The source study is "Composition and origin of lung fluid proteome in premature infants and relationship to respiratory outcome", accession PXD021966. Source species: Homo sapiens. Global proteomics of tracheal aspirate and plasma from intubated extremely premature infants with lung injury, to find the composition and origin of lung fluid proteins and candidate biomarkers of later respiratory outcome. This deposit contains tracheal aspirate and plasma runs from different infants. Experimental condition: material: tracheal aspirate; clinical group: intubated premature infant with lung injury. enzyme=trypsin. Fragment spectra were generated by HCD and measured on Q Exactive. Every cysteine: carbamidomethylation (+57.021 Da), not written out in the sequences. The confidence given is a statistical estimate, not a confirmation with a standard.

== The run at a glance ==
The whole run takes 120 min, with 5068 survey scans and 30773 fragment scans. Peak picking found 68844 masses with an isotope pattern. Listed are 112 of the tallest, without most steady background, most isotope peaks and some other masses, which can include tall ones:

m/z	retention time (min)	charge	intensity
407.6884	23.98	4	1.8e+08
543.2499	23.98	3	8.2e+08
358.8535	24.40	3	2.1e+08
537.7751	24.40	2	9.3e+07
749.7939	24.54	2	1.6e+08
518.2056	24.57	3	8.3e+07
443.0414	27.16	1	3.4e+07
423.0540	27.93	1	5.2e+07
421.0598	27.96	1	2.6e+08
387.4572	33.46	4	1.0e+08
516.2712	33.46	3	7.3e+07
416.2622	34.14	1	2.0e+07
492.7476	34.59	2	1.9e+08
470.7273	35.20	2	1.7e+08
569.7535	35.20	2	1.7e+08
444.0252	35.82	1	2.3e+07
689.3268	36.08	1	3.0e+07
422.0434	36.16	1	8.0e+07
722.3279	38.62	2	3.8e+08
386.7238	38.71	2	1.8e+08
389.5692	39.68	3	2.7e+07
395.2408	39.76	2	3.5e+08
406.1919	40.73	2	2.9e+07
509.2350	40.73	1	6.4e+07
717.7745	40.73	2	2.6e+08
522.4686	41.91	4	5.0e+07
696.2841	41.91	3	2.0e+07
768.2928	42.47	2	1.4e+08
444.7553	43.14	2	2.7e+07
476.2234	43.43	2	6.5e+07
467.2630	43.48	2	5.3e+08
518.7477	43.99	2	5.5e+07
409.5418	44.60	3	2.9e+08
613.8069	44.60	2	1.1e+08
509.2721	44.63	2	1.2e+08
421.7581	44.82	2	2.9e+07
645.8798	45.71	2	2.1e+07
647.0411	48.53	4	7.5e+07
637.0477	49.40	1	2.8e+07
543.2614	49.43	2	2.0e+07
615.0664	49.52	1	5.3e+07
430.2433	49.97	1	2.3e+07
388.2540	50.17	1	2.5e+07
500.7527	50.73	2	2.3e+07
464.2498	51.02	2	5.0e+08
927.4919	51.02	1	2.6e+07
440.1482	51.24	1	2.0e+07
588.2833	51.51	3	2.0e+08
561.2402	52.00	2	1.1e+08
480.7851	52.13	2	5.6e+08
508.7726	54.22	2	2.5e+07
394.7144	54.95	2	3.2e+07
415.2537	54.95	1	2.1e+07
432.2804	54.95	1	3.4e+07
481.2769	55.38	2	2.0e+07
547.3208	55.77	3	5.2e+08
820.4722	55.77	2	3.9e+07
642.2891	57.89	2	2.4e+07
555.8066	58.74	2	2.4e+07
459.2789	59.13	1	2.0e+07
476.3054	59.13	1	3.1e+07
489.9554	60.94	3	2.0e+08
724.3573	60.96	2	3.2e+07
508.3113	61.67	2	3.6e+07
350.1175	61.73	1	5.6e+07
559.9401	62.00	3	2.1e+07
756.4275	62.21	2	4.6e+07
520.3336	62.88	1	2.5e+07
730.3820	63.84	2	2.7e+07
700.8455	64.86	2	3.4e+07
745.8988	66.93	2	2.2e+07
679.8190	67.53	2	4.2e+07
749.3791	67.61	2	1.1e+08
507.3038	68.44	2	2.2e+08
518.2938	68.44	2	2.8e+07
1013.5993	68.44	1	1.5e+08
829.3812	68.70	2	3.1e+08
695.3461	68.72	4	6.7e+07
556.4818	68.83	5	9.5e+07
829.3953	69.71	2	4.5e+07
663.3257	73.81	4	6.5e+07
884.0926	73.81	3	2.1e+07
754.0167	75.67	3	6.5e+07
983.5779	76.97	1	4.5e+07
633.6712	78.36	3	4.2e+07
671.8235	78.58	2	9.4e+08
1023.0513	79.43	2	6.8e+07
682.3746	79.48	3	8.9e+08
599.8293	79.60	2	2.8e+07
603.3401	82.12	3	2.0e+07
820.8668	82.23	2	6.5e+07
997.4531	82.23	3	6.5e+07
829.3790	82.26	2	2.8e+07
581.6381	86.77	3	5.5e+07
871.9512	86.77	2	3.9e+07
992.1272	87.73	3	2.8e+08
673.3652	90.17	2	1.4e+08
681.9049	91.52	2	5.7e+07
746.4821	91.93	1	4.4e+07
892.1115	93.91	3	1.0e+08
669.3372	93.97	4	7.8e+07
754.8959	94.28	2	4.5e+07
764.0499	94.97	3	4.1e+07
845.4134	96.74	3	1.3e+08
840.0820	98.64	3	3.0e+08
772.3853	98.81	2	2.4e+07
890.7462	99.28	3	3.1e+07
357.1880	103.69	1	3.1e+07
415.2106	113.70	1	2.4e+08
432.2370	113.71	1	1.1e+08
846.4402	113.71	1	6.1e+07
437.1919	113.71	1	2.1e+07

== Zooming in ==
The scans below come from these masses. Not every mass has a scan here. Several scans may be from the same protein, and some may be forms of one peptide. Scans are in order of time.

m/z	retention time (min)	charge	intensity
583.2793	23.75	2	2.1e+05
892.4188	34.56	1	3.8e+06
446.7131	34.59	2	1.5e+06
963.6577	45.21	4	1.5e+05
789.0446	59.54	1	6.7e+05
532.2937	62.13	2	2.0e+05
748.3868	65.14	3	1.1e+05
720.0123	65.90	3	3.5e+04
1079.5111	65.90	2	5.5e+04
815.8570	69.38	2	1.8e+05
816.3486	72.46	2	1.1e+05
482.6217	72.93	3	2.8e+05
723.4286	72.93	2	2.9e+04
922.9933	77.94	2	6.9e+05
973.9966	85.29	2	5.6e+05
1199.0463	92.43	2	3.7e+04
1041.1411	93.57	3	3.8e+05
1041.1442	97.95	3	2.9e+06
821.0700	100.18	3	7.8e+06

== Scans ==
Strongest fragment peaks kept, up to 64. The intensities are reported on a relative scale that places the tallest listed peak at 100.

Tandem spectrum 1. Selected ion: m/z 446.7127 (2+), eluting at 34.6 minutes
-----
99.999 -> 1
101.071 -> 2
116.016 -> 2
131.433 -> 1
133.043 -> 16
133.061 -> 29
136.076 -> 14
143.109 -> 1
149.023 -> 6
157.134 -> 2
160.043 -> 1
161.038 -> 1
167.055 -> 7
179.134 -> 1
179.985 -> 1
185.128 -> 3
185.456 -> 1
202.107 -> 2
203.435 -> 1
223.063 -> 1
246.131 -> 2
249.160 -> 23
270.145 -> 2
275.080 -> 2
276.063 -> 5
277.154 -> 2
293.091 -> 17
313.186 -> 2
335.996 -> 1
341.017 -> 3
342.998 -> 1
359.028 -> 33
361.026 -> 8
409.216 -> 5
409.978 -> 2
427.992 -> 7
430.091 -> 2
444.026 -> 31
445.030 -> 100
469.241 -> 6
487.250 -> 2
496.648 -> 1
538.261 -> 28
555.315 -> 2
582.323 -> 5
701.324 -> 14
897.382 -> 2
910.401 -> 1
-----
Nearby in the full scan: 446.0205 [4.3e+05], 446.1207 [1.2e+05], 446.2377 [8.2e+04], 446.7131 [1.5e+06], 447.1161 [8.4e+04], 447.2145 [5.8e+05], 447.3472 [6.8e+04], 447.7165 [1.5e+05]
What it could be:
1. IAQSSLCN (firm, 99%)
What each peak is:
| m/z | ion |
|---|---|
| 101.071 | imm. Q |
| 133.043 | imm. C(cam) |
| 133.061 | y1 |
| 157.134 | a2 |
| 185.128 | b2 |
| 275.080 | y2-H2O |
| 276.063 | y2-NH3 |
| 293.091 | y2 |
| 313.186 | b3 |
| 469.241 | b5-H2O |
| 487.250 | b5 |
| 582.323 | b6-H2O |

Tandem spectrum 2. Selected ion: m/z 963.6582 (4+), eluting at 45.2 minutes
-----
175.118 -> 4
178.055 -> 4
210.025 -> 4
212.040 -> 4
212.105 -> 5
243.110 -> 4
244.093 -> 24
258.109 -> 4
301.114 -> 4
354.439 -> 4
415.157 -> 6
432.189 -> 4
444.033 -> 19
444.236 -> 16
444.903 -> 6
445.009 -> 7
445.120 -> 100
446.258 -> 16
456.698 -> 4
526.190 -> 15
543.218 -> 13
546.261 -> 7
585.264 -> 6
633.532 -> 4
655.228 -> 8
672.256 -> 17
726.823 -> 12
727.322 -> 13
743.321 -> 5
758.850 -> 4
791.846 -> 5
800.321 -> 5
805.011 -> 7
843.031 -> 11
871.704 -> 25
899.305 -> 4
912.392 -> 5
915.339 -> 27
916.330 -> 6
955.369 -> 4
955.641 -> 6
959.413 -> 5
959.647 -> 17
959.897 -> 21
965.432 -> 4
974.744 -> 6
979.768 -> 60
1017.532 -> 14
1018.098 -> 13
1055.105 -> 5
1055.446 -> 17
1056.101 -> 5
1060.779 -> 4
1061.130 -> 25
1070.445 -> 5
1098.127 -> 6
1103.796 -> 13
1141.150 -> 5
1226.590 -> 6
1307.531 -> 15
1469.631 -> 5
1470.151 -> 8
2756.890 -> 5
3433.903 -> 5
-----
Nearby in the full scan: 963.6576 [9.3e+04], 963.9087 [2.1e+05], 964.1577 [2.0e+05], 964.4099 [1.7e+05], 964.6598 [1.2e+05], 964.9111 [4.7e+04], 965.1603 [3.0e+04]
What it could be:
1. DQGNQEQDPNISNGEEEEEKEPGEVGTHNDNQER (good, 90%)
What each peak is:
| m/z | ion |
|---|---|
| 175.118 | y1 |
| 244.093 | b2 |
| 301.114 | b3 |
| 415.157 | b4 |
| 456.698 | y7^2 |
| 526.190 | b5-NH3 |
| 543.218 | b5 |
| 546.261 | y4 |
| 585.264 | y10^2 |
| 655.228 | b6-NH3 |
| 672.256 | b6 |
| 726.823 | y13^2 |
| 727.322 | y13^2 isotope |
| 800.321 | b7 |
| 871.704 | y23^3 |
| 912.392 | y7 |
| 915.339 | b8 |
| 959.413 | parent-NH3^4 |
| 979.768 | y26^3 |
| 1018.098 | y27^3 |
| 1060.779 | y28^3 |
| 1070.445 | y9 |
| 1103.796 | y29^3 |

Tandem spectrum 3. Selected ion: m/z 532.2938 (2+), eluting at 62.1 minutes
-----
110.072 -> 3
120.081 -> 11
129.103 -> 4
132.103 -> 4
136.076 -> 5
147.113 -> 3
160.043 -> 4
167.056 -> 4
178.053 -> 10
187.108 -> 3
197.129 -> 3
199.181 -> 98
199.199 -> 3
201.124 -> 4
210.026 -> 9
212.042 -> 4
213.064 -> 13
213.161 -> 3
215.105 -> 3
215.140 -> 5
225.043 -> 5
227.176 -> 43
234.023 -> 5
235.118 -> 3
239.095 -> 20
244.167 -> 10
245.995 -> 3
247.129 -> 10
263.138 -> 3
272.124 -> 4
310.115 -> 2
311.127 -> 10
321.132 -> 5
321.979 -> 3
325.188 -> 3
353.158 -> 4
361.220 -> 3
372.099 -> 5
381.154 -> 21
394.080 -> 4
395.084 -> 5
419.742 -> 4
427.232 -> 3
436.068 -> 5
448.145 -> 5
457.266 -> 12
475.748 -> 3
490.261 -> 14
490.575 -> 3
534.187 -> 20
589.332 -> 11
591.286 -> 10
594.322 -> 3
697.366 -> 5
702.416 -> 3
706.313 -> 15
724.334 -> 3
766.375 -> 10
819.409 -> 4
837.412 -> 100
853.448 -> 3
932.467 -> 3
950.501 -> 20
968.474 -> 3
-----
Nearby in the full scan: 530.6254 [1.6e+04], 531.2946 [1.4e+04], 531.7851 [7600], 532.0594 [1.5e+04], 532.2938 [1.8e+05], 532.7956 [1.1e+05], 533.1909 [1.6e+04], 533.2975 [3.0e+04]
What it could be:
1. LLAGDHPIDL (firm, 99%)
What each peak is:
| m/z | ion |
|---|---|
| 110.072 | imm. H |
| 132.103 | y1 |
| 199.181 | a2 |
| 227.176 | b2 |
| 235.118 | internal HP |
| 247.129 | y2 |
| 310.115 | internal GDH |
| 381.154 | internal AGDH |
| 457.266 | y4 |
| 475.748 | y9^2 |
| 594.322 | y5 |
| 766.375 | y7 |
| 819.409 | y8-H2O |
| 837.412 | y8 |
| 950.501 | y9 |

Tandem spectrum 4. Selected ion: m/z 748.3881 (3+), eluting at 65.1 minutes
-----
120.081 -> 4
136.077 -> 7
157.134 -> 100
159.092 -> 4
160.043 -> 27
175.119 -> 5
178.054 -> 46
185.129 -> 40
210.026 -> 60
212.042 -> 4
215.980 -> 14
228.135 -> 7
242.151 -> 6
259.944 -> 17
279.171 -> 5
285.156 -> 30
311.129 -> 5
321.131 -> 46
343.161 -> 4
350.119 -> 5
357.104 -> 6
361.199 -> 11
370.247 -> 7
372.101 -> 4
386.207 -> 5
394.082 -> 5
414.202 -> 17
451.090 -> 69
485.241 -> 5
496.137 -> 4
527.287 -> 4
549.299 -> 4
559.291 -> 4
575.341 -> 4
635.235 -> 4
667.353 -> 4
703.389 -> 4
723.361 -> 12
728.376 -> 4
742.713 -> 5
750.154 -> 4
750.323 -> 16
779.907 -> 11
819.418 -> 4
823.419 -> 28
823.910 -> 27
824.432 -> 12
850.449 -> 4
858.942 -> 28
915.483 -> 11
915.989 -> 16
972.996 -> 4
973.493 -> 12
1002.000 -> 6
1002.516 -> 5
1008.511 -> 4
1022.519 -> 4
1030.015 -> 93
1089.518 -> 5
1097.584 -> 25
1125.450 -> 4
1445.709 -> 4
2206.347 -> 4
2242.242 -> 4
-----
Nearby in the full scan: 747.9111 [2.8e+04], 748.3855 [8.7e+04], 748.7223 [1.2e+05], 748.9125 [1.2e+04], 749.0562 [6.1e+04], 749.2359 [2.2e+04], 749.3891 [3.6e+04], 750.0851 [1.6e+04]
What it could be:
1. ALGGDLASINNKEEQQTIWR (firm, 99%)
What each peak is:
| m/z | ion |
|---|---|
| 157.134 | a2 |
| 159.092 | imm. W |
| 175.119 | y1 |
| 185.129 | b2 |
| 228.135 | internal IN |
| 242.151 | b3 |
| 343.161 | internal LGGD |
| 361.199 | y2 |
| 386.207 | a5 |
| 414.202 | b5 |
| 527.287 | b6 |
| 703.389 | y5 |
| 723.361 | y11^2 |
| 742.713 | parent-NH3^3 |
| 779.907 | y12^2 |
| 823.419 | y13^2 |
| 858.942 | y14^2 |
| 915.483 | y15^2 |
| 915.989 | y15^2 isotope |
| 972.996 | y16^2 |
| 1008.511 | b11-H2O |
| 1030.015 | y18^2 |
| 1445.709 | y11 |

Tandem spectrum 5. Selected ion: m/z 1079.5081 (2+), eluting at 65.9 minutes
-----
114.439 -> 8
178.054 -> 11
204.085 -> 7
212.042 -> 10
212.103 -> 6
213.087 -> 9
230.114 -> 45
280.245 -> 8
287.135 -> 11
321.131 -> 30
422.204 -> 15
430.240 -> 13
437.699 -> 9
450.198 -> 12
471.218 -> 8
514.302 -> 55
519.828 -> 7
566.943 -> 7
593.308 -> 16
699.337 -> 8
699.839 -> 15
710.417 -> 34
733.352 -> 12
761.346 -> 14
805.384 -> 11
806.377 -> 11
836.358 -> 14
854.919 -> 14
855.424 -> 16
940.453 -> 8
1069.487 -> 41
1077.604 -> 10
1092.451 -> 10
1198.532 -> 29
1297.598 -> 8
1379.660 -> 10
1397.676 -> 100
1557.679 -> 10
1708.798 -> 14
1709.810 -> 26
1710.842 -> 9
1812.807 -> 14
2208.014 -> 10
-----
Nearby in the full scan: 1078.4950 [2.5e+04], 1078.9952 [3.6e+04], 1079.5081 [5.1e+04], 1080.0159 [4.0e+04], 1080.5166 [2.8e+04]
What it could be:
1. TQGYPDVPGPLNNPDYPGTR (good, 90%)
What each peak is:
| m/z | ion |
|---|---|
| 212.103 | b2-H2O |
| 213.087 | b2-NH3 |
| 230.114 | b2 |
| 287.135 | b3 |
| 422.204 | a4 |
| 430.240 | y4 |
| 450.198 | b4 |
| 593.308 | y5 |
| 699.337 | y13^2 |
| 733.352 | a7 |
| 761.346 | b7 |
| 805.384 | y7 |
| 854.919 | y16^2 |
| 855.424 | y16^2 isotope |
| 1379.660 | y13-H2O |
| 1397.676 | y13 |

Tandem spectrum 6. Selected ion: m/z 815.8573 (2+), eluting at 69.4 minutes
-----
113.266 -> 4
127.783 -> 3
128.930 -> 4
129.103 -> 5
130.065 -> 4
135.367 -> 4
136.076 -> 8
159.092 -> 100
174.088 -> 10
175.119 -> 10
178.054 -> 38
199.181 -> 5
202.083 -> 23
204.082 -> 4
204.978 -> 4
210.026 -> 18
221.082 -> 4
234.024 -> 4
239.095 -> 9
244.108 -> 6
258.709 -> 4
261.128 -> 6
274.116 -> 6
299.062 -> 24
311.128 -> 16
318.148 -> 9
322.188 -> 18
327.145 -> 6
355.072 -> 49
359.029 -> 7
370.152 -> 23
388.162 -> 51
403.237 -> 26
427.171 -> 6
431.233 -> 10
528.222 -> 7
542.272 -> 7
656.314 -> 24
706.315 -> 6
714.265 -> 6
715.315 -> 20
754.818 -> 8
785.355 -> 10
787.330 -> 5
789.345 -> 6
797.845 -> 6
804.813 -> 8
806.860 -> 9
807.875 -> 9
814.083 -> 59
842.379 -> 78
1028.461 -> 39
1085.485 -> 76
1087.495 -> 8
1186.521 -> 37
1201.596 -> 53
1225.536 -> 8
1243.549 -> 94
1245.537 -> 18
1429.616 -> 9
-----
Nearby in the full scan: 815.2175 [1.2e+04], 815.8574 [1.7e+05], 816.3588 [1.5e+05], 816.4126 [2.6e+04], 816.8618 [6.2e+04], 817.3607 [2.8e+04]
What it could be:
1. NSWGTGWGENGYFR (firm, 99%)
What each peak is:
| m/z | ion |
|---|---|
| 136.076 | imm. Y |
| 159.092 | imm. W |
| 174.088 | a2 |
| 175.119 | y1 |
| 202.083 | b2 |
| 244.108 | internal WG |
| 274.116 | internal SW |
| 322.188 | y2 |
| 370.152 | b3-H2O |
| 388.162 | b3 |
| 427.171 | b4-H2O |
| 528.222 | b5-H2O |
| 542.272 | y4 |
| 656.314 | y5 |
| 706.315 | y12-H2O^2 |
| 715.315 | y12^2 |
| 785.355 | y6 |
| 789.345 | b7 |
| 806.860 | parent-H2O^2 |
| 842.379 | y7 |
| 1028.461 | y8 |
| 1085.485 | y9 |
| 1186.521 | y10 |
| 1225.536 | y11-H2O |
| 1243.549 | y11 |
| 1429.616 | y12 |

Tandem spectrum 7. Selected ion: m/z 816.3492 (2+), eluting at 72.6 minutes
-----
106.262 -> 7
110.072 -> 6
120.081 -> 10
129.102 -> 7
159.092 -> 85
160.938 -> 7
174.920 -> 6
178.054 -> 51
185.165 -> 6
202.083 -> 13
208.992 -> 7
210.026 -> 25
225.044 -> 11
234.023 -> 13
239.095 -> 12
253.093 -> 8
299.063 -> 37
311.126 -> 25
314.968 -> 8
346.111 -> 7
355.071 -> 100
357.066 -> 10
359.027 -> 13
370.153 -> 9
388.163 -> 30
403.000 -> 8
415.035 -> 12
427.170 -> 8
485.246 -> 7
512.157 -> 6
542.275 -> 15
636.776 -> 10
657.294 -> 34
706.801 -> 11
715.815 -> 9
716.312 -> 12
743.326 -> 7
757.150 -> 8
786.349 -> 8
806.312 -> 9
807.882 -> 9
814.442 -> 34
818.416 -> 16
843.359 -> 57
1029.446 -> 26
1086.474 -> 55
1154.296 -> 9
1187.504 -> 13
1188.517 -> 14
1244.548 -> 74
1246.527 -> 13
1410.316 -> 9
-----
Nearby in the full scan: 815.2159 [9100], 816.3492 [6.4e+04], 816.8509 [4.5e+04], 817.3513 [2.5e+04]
Against scan 6, the neutral mass is about 0.98 Da heavier. The peaks in common include scan 6's b2, b3 and y4. Shifted by that mass: scan 6's y5 to 657.294, y6 to 786.349, y7 to 843.359, y8 to 1029.446, y9 to 1086.474.
What it could be:
1. NSWGTGWGEN(+0.98)GYFR (firm, 99%)
What each peak is:
| m/z | ion |
|---|---|
| 120.081 | imm. F |
| 159.092 | imm. W |
| 202.083 | b2 |
| 370.153 | b3-H2O |
| 388.163 | b3 |
| 427.170 | b4-H2O |
| 485.246 | y3 |
| 542.275 | y4 |
| 657.294 | y5 |
| 706.801 | y12-H2O^2 |
| 715.815 | y12^2 |
| 716.312 | y12^2 isotope |
| 786.349 | y6 |
| 843.359 | y7 |
| 1029.446 | y8 |
| 1086.474 | y9 |
| 1187.504 | y10 |
| 1188.517 | y10 isotope |
| 1244.548 | y11 |

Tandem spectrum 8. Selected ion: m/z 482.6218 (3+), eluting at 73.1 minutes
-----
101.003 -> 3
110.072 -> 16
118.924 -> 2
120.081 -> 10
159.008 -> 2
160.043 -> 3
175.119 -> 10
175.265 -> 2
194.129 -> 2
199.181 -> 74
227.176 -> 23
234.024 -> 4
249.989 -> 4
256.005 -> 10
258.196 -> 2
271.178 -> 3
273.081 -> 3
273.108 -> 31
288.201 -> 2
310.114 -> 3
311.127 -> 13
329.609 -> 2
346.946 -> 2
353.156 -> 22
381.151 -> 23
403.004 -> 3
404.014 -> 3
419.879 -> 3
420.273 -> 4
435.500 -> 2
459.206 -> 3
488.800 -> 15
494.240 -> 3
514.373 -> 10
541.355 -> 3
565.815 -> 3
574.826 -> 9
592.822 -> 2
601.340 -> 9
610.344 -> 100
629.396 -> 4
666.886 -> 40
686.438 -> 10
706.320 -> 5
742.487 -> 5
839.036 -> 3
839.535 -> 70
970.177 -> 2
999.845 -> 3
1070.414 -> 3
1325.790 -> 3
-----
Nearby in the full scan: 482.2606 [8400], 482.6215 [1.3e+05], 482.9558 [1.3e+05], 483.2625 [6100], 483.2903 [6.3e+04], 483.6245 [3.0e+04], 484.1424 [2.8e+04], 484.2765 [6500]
Compared with scan 3, this peptide measures about 382.27 Da heavier. The peaks in common include that scan's b2. Shifted by that mass, divided by the ion's charge: that scan's y1 to 514.373 (y4 here), y2 to 629.396 (y5 here), y4 to 839.535 (y7 here), y9^2 to 666.886 (y12^2 here).
What it could be:
1. LLAGDHPIDLLLR (firm, 99%)
What each peak is:
| m/z | ion |
|---|---|
| 110.072 | imm. H |
| 175.119 | y1 |
| 199.181 | a2 |
| 227.176 | b2 |
| 271.178 | y2-NH3 |
| 288.201 | y2 |
| 310.114 | internal GDH |
| 381.151 | internal AGDH |
| 420.273 | y7^2 |
| 488.800 | y8^2 |
| 514.373 | y4 |
| 565.815 | y10-H2O^2 |
| 574.826 | y10^2 |
| 601.340 | y11-H2O^2 |
| 610.344 | y11^2 |
| 629.396 | y5 |
| 666.886 | y12^2 |
| 742.487 | y6 |
| 839.535 | y7 |

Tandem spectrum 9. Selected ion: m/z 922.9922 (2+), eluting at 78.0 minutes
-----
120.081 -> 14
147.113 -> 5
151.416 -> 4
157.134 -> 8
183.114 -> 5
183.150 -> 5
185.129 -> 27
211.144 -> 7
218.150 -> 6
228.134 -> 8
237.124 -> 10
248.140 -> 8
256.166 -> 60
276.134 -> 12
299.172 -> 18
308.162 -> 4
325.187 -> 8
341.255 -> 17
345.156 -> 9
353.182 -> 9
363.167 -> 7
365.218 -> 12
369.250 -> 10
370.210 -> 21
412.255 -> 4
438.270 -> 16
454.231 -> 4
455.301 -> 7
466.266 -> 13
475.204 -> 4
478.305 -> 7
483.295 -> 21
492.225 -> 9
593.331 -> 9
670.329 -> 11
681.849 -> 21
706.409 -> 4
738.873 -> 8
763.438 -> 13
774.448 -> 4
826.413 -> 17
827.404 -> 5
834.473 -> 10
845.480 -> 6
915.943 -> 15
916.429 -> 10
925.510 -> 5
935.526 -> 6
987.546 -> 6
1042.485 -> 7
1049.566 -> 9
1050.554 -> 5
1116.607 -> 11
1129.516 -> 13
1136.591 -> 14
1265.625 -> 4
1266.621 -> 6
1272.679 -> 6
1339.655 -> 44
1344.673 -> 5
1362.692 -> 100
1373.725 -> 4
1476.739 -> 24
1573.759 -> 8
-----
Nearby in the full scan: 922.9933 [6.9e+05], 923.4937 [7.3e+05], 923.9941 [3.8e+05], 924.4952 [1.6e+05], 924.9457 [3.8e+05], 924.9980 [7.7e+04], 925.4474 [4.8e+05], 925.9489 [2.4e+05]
What it could be:
1. LAALNPESNTAGLDIFAK (firm, 99%)
What each peak is:
| m/z | ion |
|---|---|
| 120.081 | imm. F |
| 147.113 | y1 |
| 157.134 | a2 |
| 185.129 | b2 |
| 218.150 | y2 |
| 228.134 | internal LN |
| 256.166 | b3 |
| 299.172 | internal ALN |
| 325.187 | internal LNP |
| 341.255 | a4 |
| 365.218 | y3 |
| 369.250 | b4 |
| 370.210 | internal AALN |
| 454.231 | internal LNPE |
| 455.301 | a5 |
| 466.266 | b5-NH3 |
| 478.305 | y4 |
| 483.295 | b5 |
| 593.331 | y5 |
| 681.849 | y13^2 |
| 706.409 | y6 |
| 738.873 | y14^2 |
| 763.438 | y7 |
| 834.473 | y8 |
| 935.526 | y9 |
| 1049.566 | y10 |
| 1136.591 | y11 |
| 1265.625 | y12 |
| 1266.621 | y12 isotope |
| 1344.673 | y13-H2O |
| 1362.692 | y13 |
| 1476.739 | y14 |

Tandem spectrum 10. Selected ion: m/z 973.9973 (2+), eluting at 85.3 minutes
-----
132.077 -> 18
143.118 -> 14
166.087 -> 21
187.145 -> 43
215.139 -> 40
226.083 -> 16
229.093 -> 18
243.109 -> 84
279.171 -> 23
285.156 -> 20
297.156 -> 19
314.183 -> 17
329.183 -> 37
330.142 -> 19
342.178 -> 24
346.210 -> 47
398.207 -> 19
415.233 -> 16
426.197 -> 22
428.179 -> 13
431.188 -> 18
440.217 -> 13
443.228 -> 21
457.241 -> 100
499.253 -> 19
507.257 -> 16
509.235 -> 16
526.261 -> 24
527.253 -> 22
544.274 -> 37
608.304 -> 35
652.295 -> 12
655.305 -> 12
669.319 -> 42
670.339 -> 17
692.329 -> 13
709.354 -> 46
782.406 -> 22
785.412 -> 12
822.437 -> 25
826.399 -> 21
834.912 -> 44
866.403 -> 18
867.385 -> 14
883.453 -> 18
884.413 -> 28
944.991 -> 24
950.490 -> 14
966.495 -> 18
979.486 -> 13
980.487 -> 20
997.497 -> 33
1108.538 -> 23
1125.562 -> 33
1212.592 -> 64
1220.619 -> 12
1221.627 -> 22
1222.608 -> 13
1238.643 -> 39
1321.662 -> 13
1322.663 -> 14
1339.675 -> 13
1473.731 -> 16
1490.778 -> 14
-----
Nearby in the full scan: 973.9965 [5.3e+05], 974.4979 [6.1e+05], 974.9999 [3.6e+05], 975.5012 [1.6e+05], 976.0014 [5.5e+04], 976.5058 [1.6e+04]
What it could be:
1. TYCKRLQVLCPEHSR (good, 90%)
What each peak is:
| m/z | ion |
|---|---|
| 499.253 | y8^2 |
| 608.304 | internal YCKR |
| 692.329 | b5-NH3 |
| 709.354 | b5 |
| 822.437 | b6 |
| 834.912 | b13-NH3^2 |
| 950.490 | b7 |
| 979.486 | y8-H2O |
| 997.497 | y8 |
| 1108.538 | y9-NH3 |
| 1125.562 | y9 |
| 1220.619 | y10-H2O |
| 1221.627 | y10-NH3 |
| 1238.643 | y10 |

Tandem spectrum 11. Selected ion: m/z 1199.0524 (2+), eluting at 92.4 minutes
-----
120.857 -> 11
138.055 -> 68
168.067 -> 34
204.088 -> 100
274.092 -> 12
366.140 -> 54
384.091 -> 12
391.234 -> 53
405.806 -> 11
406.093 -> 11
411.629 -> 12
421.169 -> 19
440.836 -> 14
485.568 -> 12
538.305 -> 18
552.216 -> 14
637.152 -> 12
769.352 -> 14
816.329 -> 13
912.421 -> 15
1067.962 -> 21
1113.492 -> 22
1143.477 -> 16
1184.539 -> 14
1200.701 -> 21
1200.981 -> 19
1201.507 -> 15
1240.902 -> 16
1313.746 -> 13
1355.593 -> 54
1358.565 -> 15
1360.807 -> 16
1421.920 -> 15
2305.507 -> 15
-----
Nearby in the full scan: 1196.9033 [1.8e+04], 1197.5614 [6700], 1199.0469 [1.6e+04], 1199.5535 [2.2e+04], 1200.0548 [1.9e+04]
What it could be:
1. GYEAMYTLLGNAN(+0.98)GATCAFPFK (fair, 75%)
What each peak is:
| m/z | ion |
|---|---|
| 391.234 | y3 |
| 421.169 | b4 |
| 538.305 | y4 |
| 552.216 | b5 |
| 816.329 | b7 |
| 1113.492 | y10 |
| 1184.539 | y11 |
| 1355.593 | y13 |

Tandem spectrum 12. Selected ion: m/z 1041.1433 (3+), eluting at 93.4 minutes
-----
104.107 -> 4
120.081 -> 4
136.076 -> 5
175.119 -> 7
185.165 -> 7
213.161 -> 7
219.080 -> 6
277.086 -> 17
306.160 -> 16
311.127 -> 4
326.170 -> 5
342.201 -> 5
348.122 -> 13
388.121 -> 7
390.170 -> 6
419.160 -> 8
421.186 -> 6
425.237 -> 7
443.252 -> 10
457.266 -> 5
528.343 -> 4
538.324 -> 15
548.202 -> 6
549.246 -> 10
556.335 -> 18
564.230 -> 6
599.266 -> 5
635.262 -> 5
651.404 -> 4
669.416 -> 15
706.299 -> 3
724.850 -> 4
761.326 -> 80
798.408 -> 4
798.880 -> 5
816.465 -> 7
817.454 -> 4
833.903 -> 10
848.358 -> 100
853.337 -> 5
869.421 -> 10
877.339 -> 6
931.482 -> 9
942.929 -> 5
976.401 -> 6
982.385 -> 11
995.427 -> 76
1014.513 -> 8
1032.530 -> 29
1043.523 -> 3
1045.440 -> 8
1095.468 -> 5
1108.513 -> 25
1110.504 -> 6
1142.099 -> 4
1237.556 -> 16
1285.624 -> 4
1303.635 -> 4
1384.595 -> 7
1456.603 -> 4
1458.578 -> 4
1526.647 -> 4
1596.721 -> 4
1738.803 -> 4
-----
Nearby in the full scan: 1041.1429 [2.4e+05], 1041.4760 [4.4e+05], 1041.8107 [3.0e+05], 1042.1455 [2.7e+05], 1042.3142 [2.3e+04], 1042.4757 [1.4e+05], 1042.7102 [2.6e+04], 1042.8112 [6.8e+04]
What it could be:
1. VIETLLM(+15.99)DTPSSYEAAM(+15.99)ELFSPDQDMR (firm, 99%)
What each peak is:
| m/z | ion |
|---|---|
| 120.081 | imm. F |
| 136.076 | imm. Y |
| 175.119 | y1 |
| 185.165 | a2 |
| 213.161 | b2 |
| 219.080 | internal AM(+15.99) |
| 277.086 | internal M(+15.99)E |
| 306.160 | y2 |
| 342.201 | b3 |
| 348.122 | internal AM(+15.99)E |
| 390.170 | internal M(+15.99)EL |
| 419.160 | internal EAAM(+15.99) |
| 421.186 | y3 |
| 425.237 | b4-H2O |
| 443.252 | b4 |
| 457.266 | internal IETL |
| 528.343 | a5 |
| 538.324 | b5-H2O |
| 549.246 | y4 |
| 556.335 | b5 |
| 564.230 | internal PSSYE |
| 651.404 | b6-H2O |
| 669.416 | b6 |
| 761.326 | y6 |
| 816.465 | b7 |
| 848.358 | y7 |
| 931.482 | b8 |
| 995.427 | y8 |
| 1014.513 | b9-H2O |
| 1032.530 | b9 |
| 1045.440 | y18^2 |
| 1108.513 | y9 |
| 1237.556 | y10 |
| 1285.624 | b12-H2O |
| 1303.635 | b12 |
| 1384.595 | y11 |
| 1526.647 | y13 |

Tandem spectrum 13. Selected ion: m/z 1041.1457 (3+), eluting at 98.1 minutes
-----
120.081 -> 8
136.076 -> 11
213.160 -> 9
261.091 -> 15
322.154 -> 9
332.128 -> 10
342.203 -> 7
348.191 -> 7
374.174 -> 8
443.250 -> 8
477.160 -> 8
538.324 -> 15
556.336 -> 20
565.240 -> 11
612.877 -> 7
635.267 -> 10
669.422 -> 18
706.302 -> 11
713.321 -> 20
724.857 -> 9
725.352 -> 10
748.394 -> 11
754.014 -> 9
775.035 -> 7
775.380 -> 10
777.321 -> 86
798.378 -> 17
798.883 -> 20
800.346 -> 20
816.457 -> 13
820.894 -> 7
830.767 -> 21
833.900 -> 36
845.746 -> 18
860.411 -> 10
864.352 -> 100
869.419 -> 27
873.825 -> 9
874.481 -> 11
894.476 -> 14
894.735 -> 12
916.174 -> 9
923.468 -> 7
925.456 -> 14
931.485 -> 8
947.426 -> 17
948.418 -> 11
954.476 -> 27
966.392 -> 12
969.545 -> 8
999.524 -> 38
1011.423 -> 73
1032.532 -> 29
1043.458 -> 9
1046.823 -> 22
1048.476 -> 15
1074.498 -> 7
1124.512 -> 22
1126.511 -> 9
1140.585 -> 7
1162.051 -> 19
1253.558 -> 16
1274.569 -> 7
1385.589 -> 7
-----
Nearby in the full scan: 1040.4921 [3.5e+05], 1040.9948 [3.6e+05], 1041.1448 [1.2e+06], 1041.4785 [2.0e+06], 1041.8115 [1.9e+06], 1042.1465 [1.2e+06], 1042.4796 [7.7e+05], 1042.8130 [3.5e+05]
Same precursor as scan 12, but 5 min later. A modification may sit on another residue here, which would move the fragments between the two sites. The peaks in common include scan 12's b2, b3, b4, b5, b6, b7, b8 and b9.
What it could be:
1. VIETLLM(+15.99)DTPSSYEAAMELFSPDQDM(+15.99)R (firm, 99%)
What each peak is:
| m/z | ion |
|---|---|
| 120.081 | imm. F |
| 136.076 | imm. Y |
| 213.160 | b2 |
| 261.091 | internal ME |
| 322.154 | y2 |
| 332.128 | y5-NH3^2 |
| 342.203 | b3 |
| 348.191 | internal LFS |
| 374.174 | internal MEL |
| 443.250 | b4 |
| 538.324 | b5-H2O |
| 556.336 | b5 |
| 565.240 | y4 |
| 635.267 | internal PSSYEA |
| 669.422 | b6 |
| 713.321 | y6-CH4SO |
| 777.321 | y6 |
| 816.457 | b7 |
| 864.352 | y7 |
| 931.485 | b8 |
| 947.426 | y8-CH4SO |
| 1011.423 | y8 |
| 1032.532 | b9 |
| 1124.512 | y9 |
| 1253.558 | y10 |

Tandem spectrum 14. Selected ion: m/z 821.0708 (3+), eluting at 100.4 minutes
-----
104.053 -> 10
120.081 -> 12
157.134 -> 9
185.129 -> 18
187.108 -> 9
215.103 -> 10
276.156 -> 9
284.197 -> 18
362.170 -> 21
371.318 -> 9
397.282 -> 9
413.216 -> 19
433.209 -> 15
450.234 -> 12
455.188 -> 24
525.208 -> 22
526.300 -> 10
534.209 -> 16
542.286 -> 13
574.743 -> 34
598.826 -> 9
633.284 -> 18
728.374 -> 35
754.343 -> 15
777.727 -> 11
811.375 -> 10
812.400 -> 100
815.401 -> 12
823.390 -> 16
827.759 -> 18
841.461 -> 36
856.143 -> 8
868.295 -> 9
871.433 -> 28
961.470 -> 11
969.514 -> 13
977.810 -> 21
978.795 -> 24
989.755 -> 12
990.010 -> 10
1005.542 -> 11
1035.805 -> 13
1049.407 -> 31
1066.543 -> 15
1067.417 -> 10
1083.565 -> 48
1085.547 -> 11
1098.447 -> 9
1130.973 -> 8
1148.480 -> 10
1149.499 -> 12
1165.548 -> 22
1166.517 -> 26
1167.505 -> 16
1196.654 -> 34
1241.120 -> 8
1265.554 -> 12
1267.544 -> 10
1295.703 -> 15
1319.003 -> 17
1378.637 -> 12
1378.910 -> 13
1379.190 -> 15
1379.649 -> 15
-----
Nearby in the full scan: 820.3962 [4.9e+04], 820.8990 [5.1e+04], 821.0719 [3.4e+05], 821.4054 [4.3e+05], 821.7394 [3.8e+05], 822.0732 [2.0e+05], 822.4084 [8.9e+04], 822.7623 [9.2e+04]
What it could be: unassigned

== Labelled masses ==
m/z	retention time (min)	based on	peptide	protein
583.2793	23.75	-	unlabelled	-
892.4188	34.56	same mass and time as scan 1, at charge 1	IAQSSLCN	SCGB1A1
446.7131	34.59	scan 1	IAQSSLCN	SCGB1A1
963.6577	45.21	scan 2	DQGNQEQDPNISNGEEEEEKEPGEVGTHNDNQER	SPARCL1
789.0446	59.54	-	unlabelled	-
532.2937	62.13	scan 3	LLAGDHPIDL	SPARCL1
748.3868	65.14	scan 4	ALGGDLASINNKEEQQTIWR	MRC1
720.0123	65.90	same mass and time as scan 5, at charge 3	TQGYPDVPGPLNNPDYPGTR	TMC5
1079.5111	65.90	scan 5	TQGYPDVPGPLNNPDYPGTR	TMC5
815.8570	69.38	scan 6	NSWGTGWGENGYFR	CTSC
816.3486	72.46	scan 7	NSWGTGWGEN(+0.98)GYFR	CTSC
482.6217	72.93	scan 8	LLAGDHPIDLLLR	SPARCL1
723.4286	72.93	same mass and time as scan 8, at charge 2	LLAGDHPIDLLLR	SPARCL1
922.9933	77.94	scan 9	LAALNPESNTAGLDIFAK	CLIC1
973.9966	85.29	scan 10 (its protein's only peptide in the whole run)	TYCKRLQVLCPEHSR	CXXC1 (rests on one peptide)
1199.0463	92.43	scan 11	GYEAMYTLLGNAN(+0.98)GATCAFPFK (uncertain)	MRC1, if the peptide is right
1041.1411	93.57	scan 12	VIETLLM(+15.99)DTPSSYEAAM(+15.99)ELFSPDQDMR	SCGB1A1
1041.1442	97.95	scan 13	VIETLLM(+15.99)DTPSSYEAAMELFSPDQDM(+15.99)R	SCGB1A1
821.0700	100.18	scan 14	unlabelled	-

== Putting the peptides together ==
- Scans 1, 12 and 13: 2 peptides of Uteroglobin (SCGB1A1, P11684). These scans cover residues 30-56 and 84-91 of its 91 residues.
- Scans 2, 3 and 8: 3 peptides of SPARC-like protein 1 (SPARCL1, Q14515). These scans cover residues 187-220 and 567-579 of its 664 residues.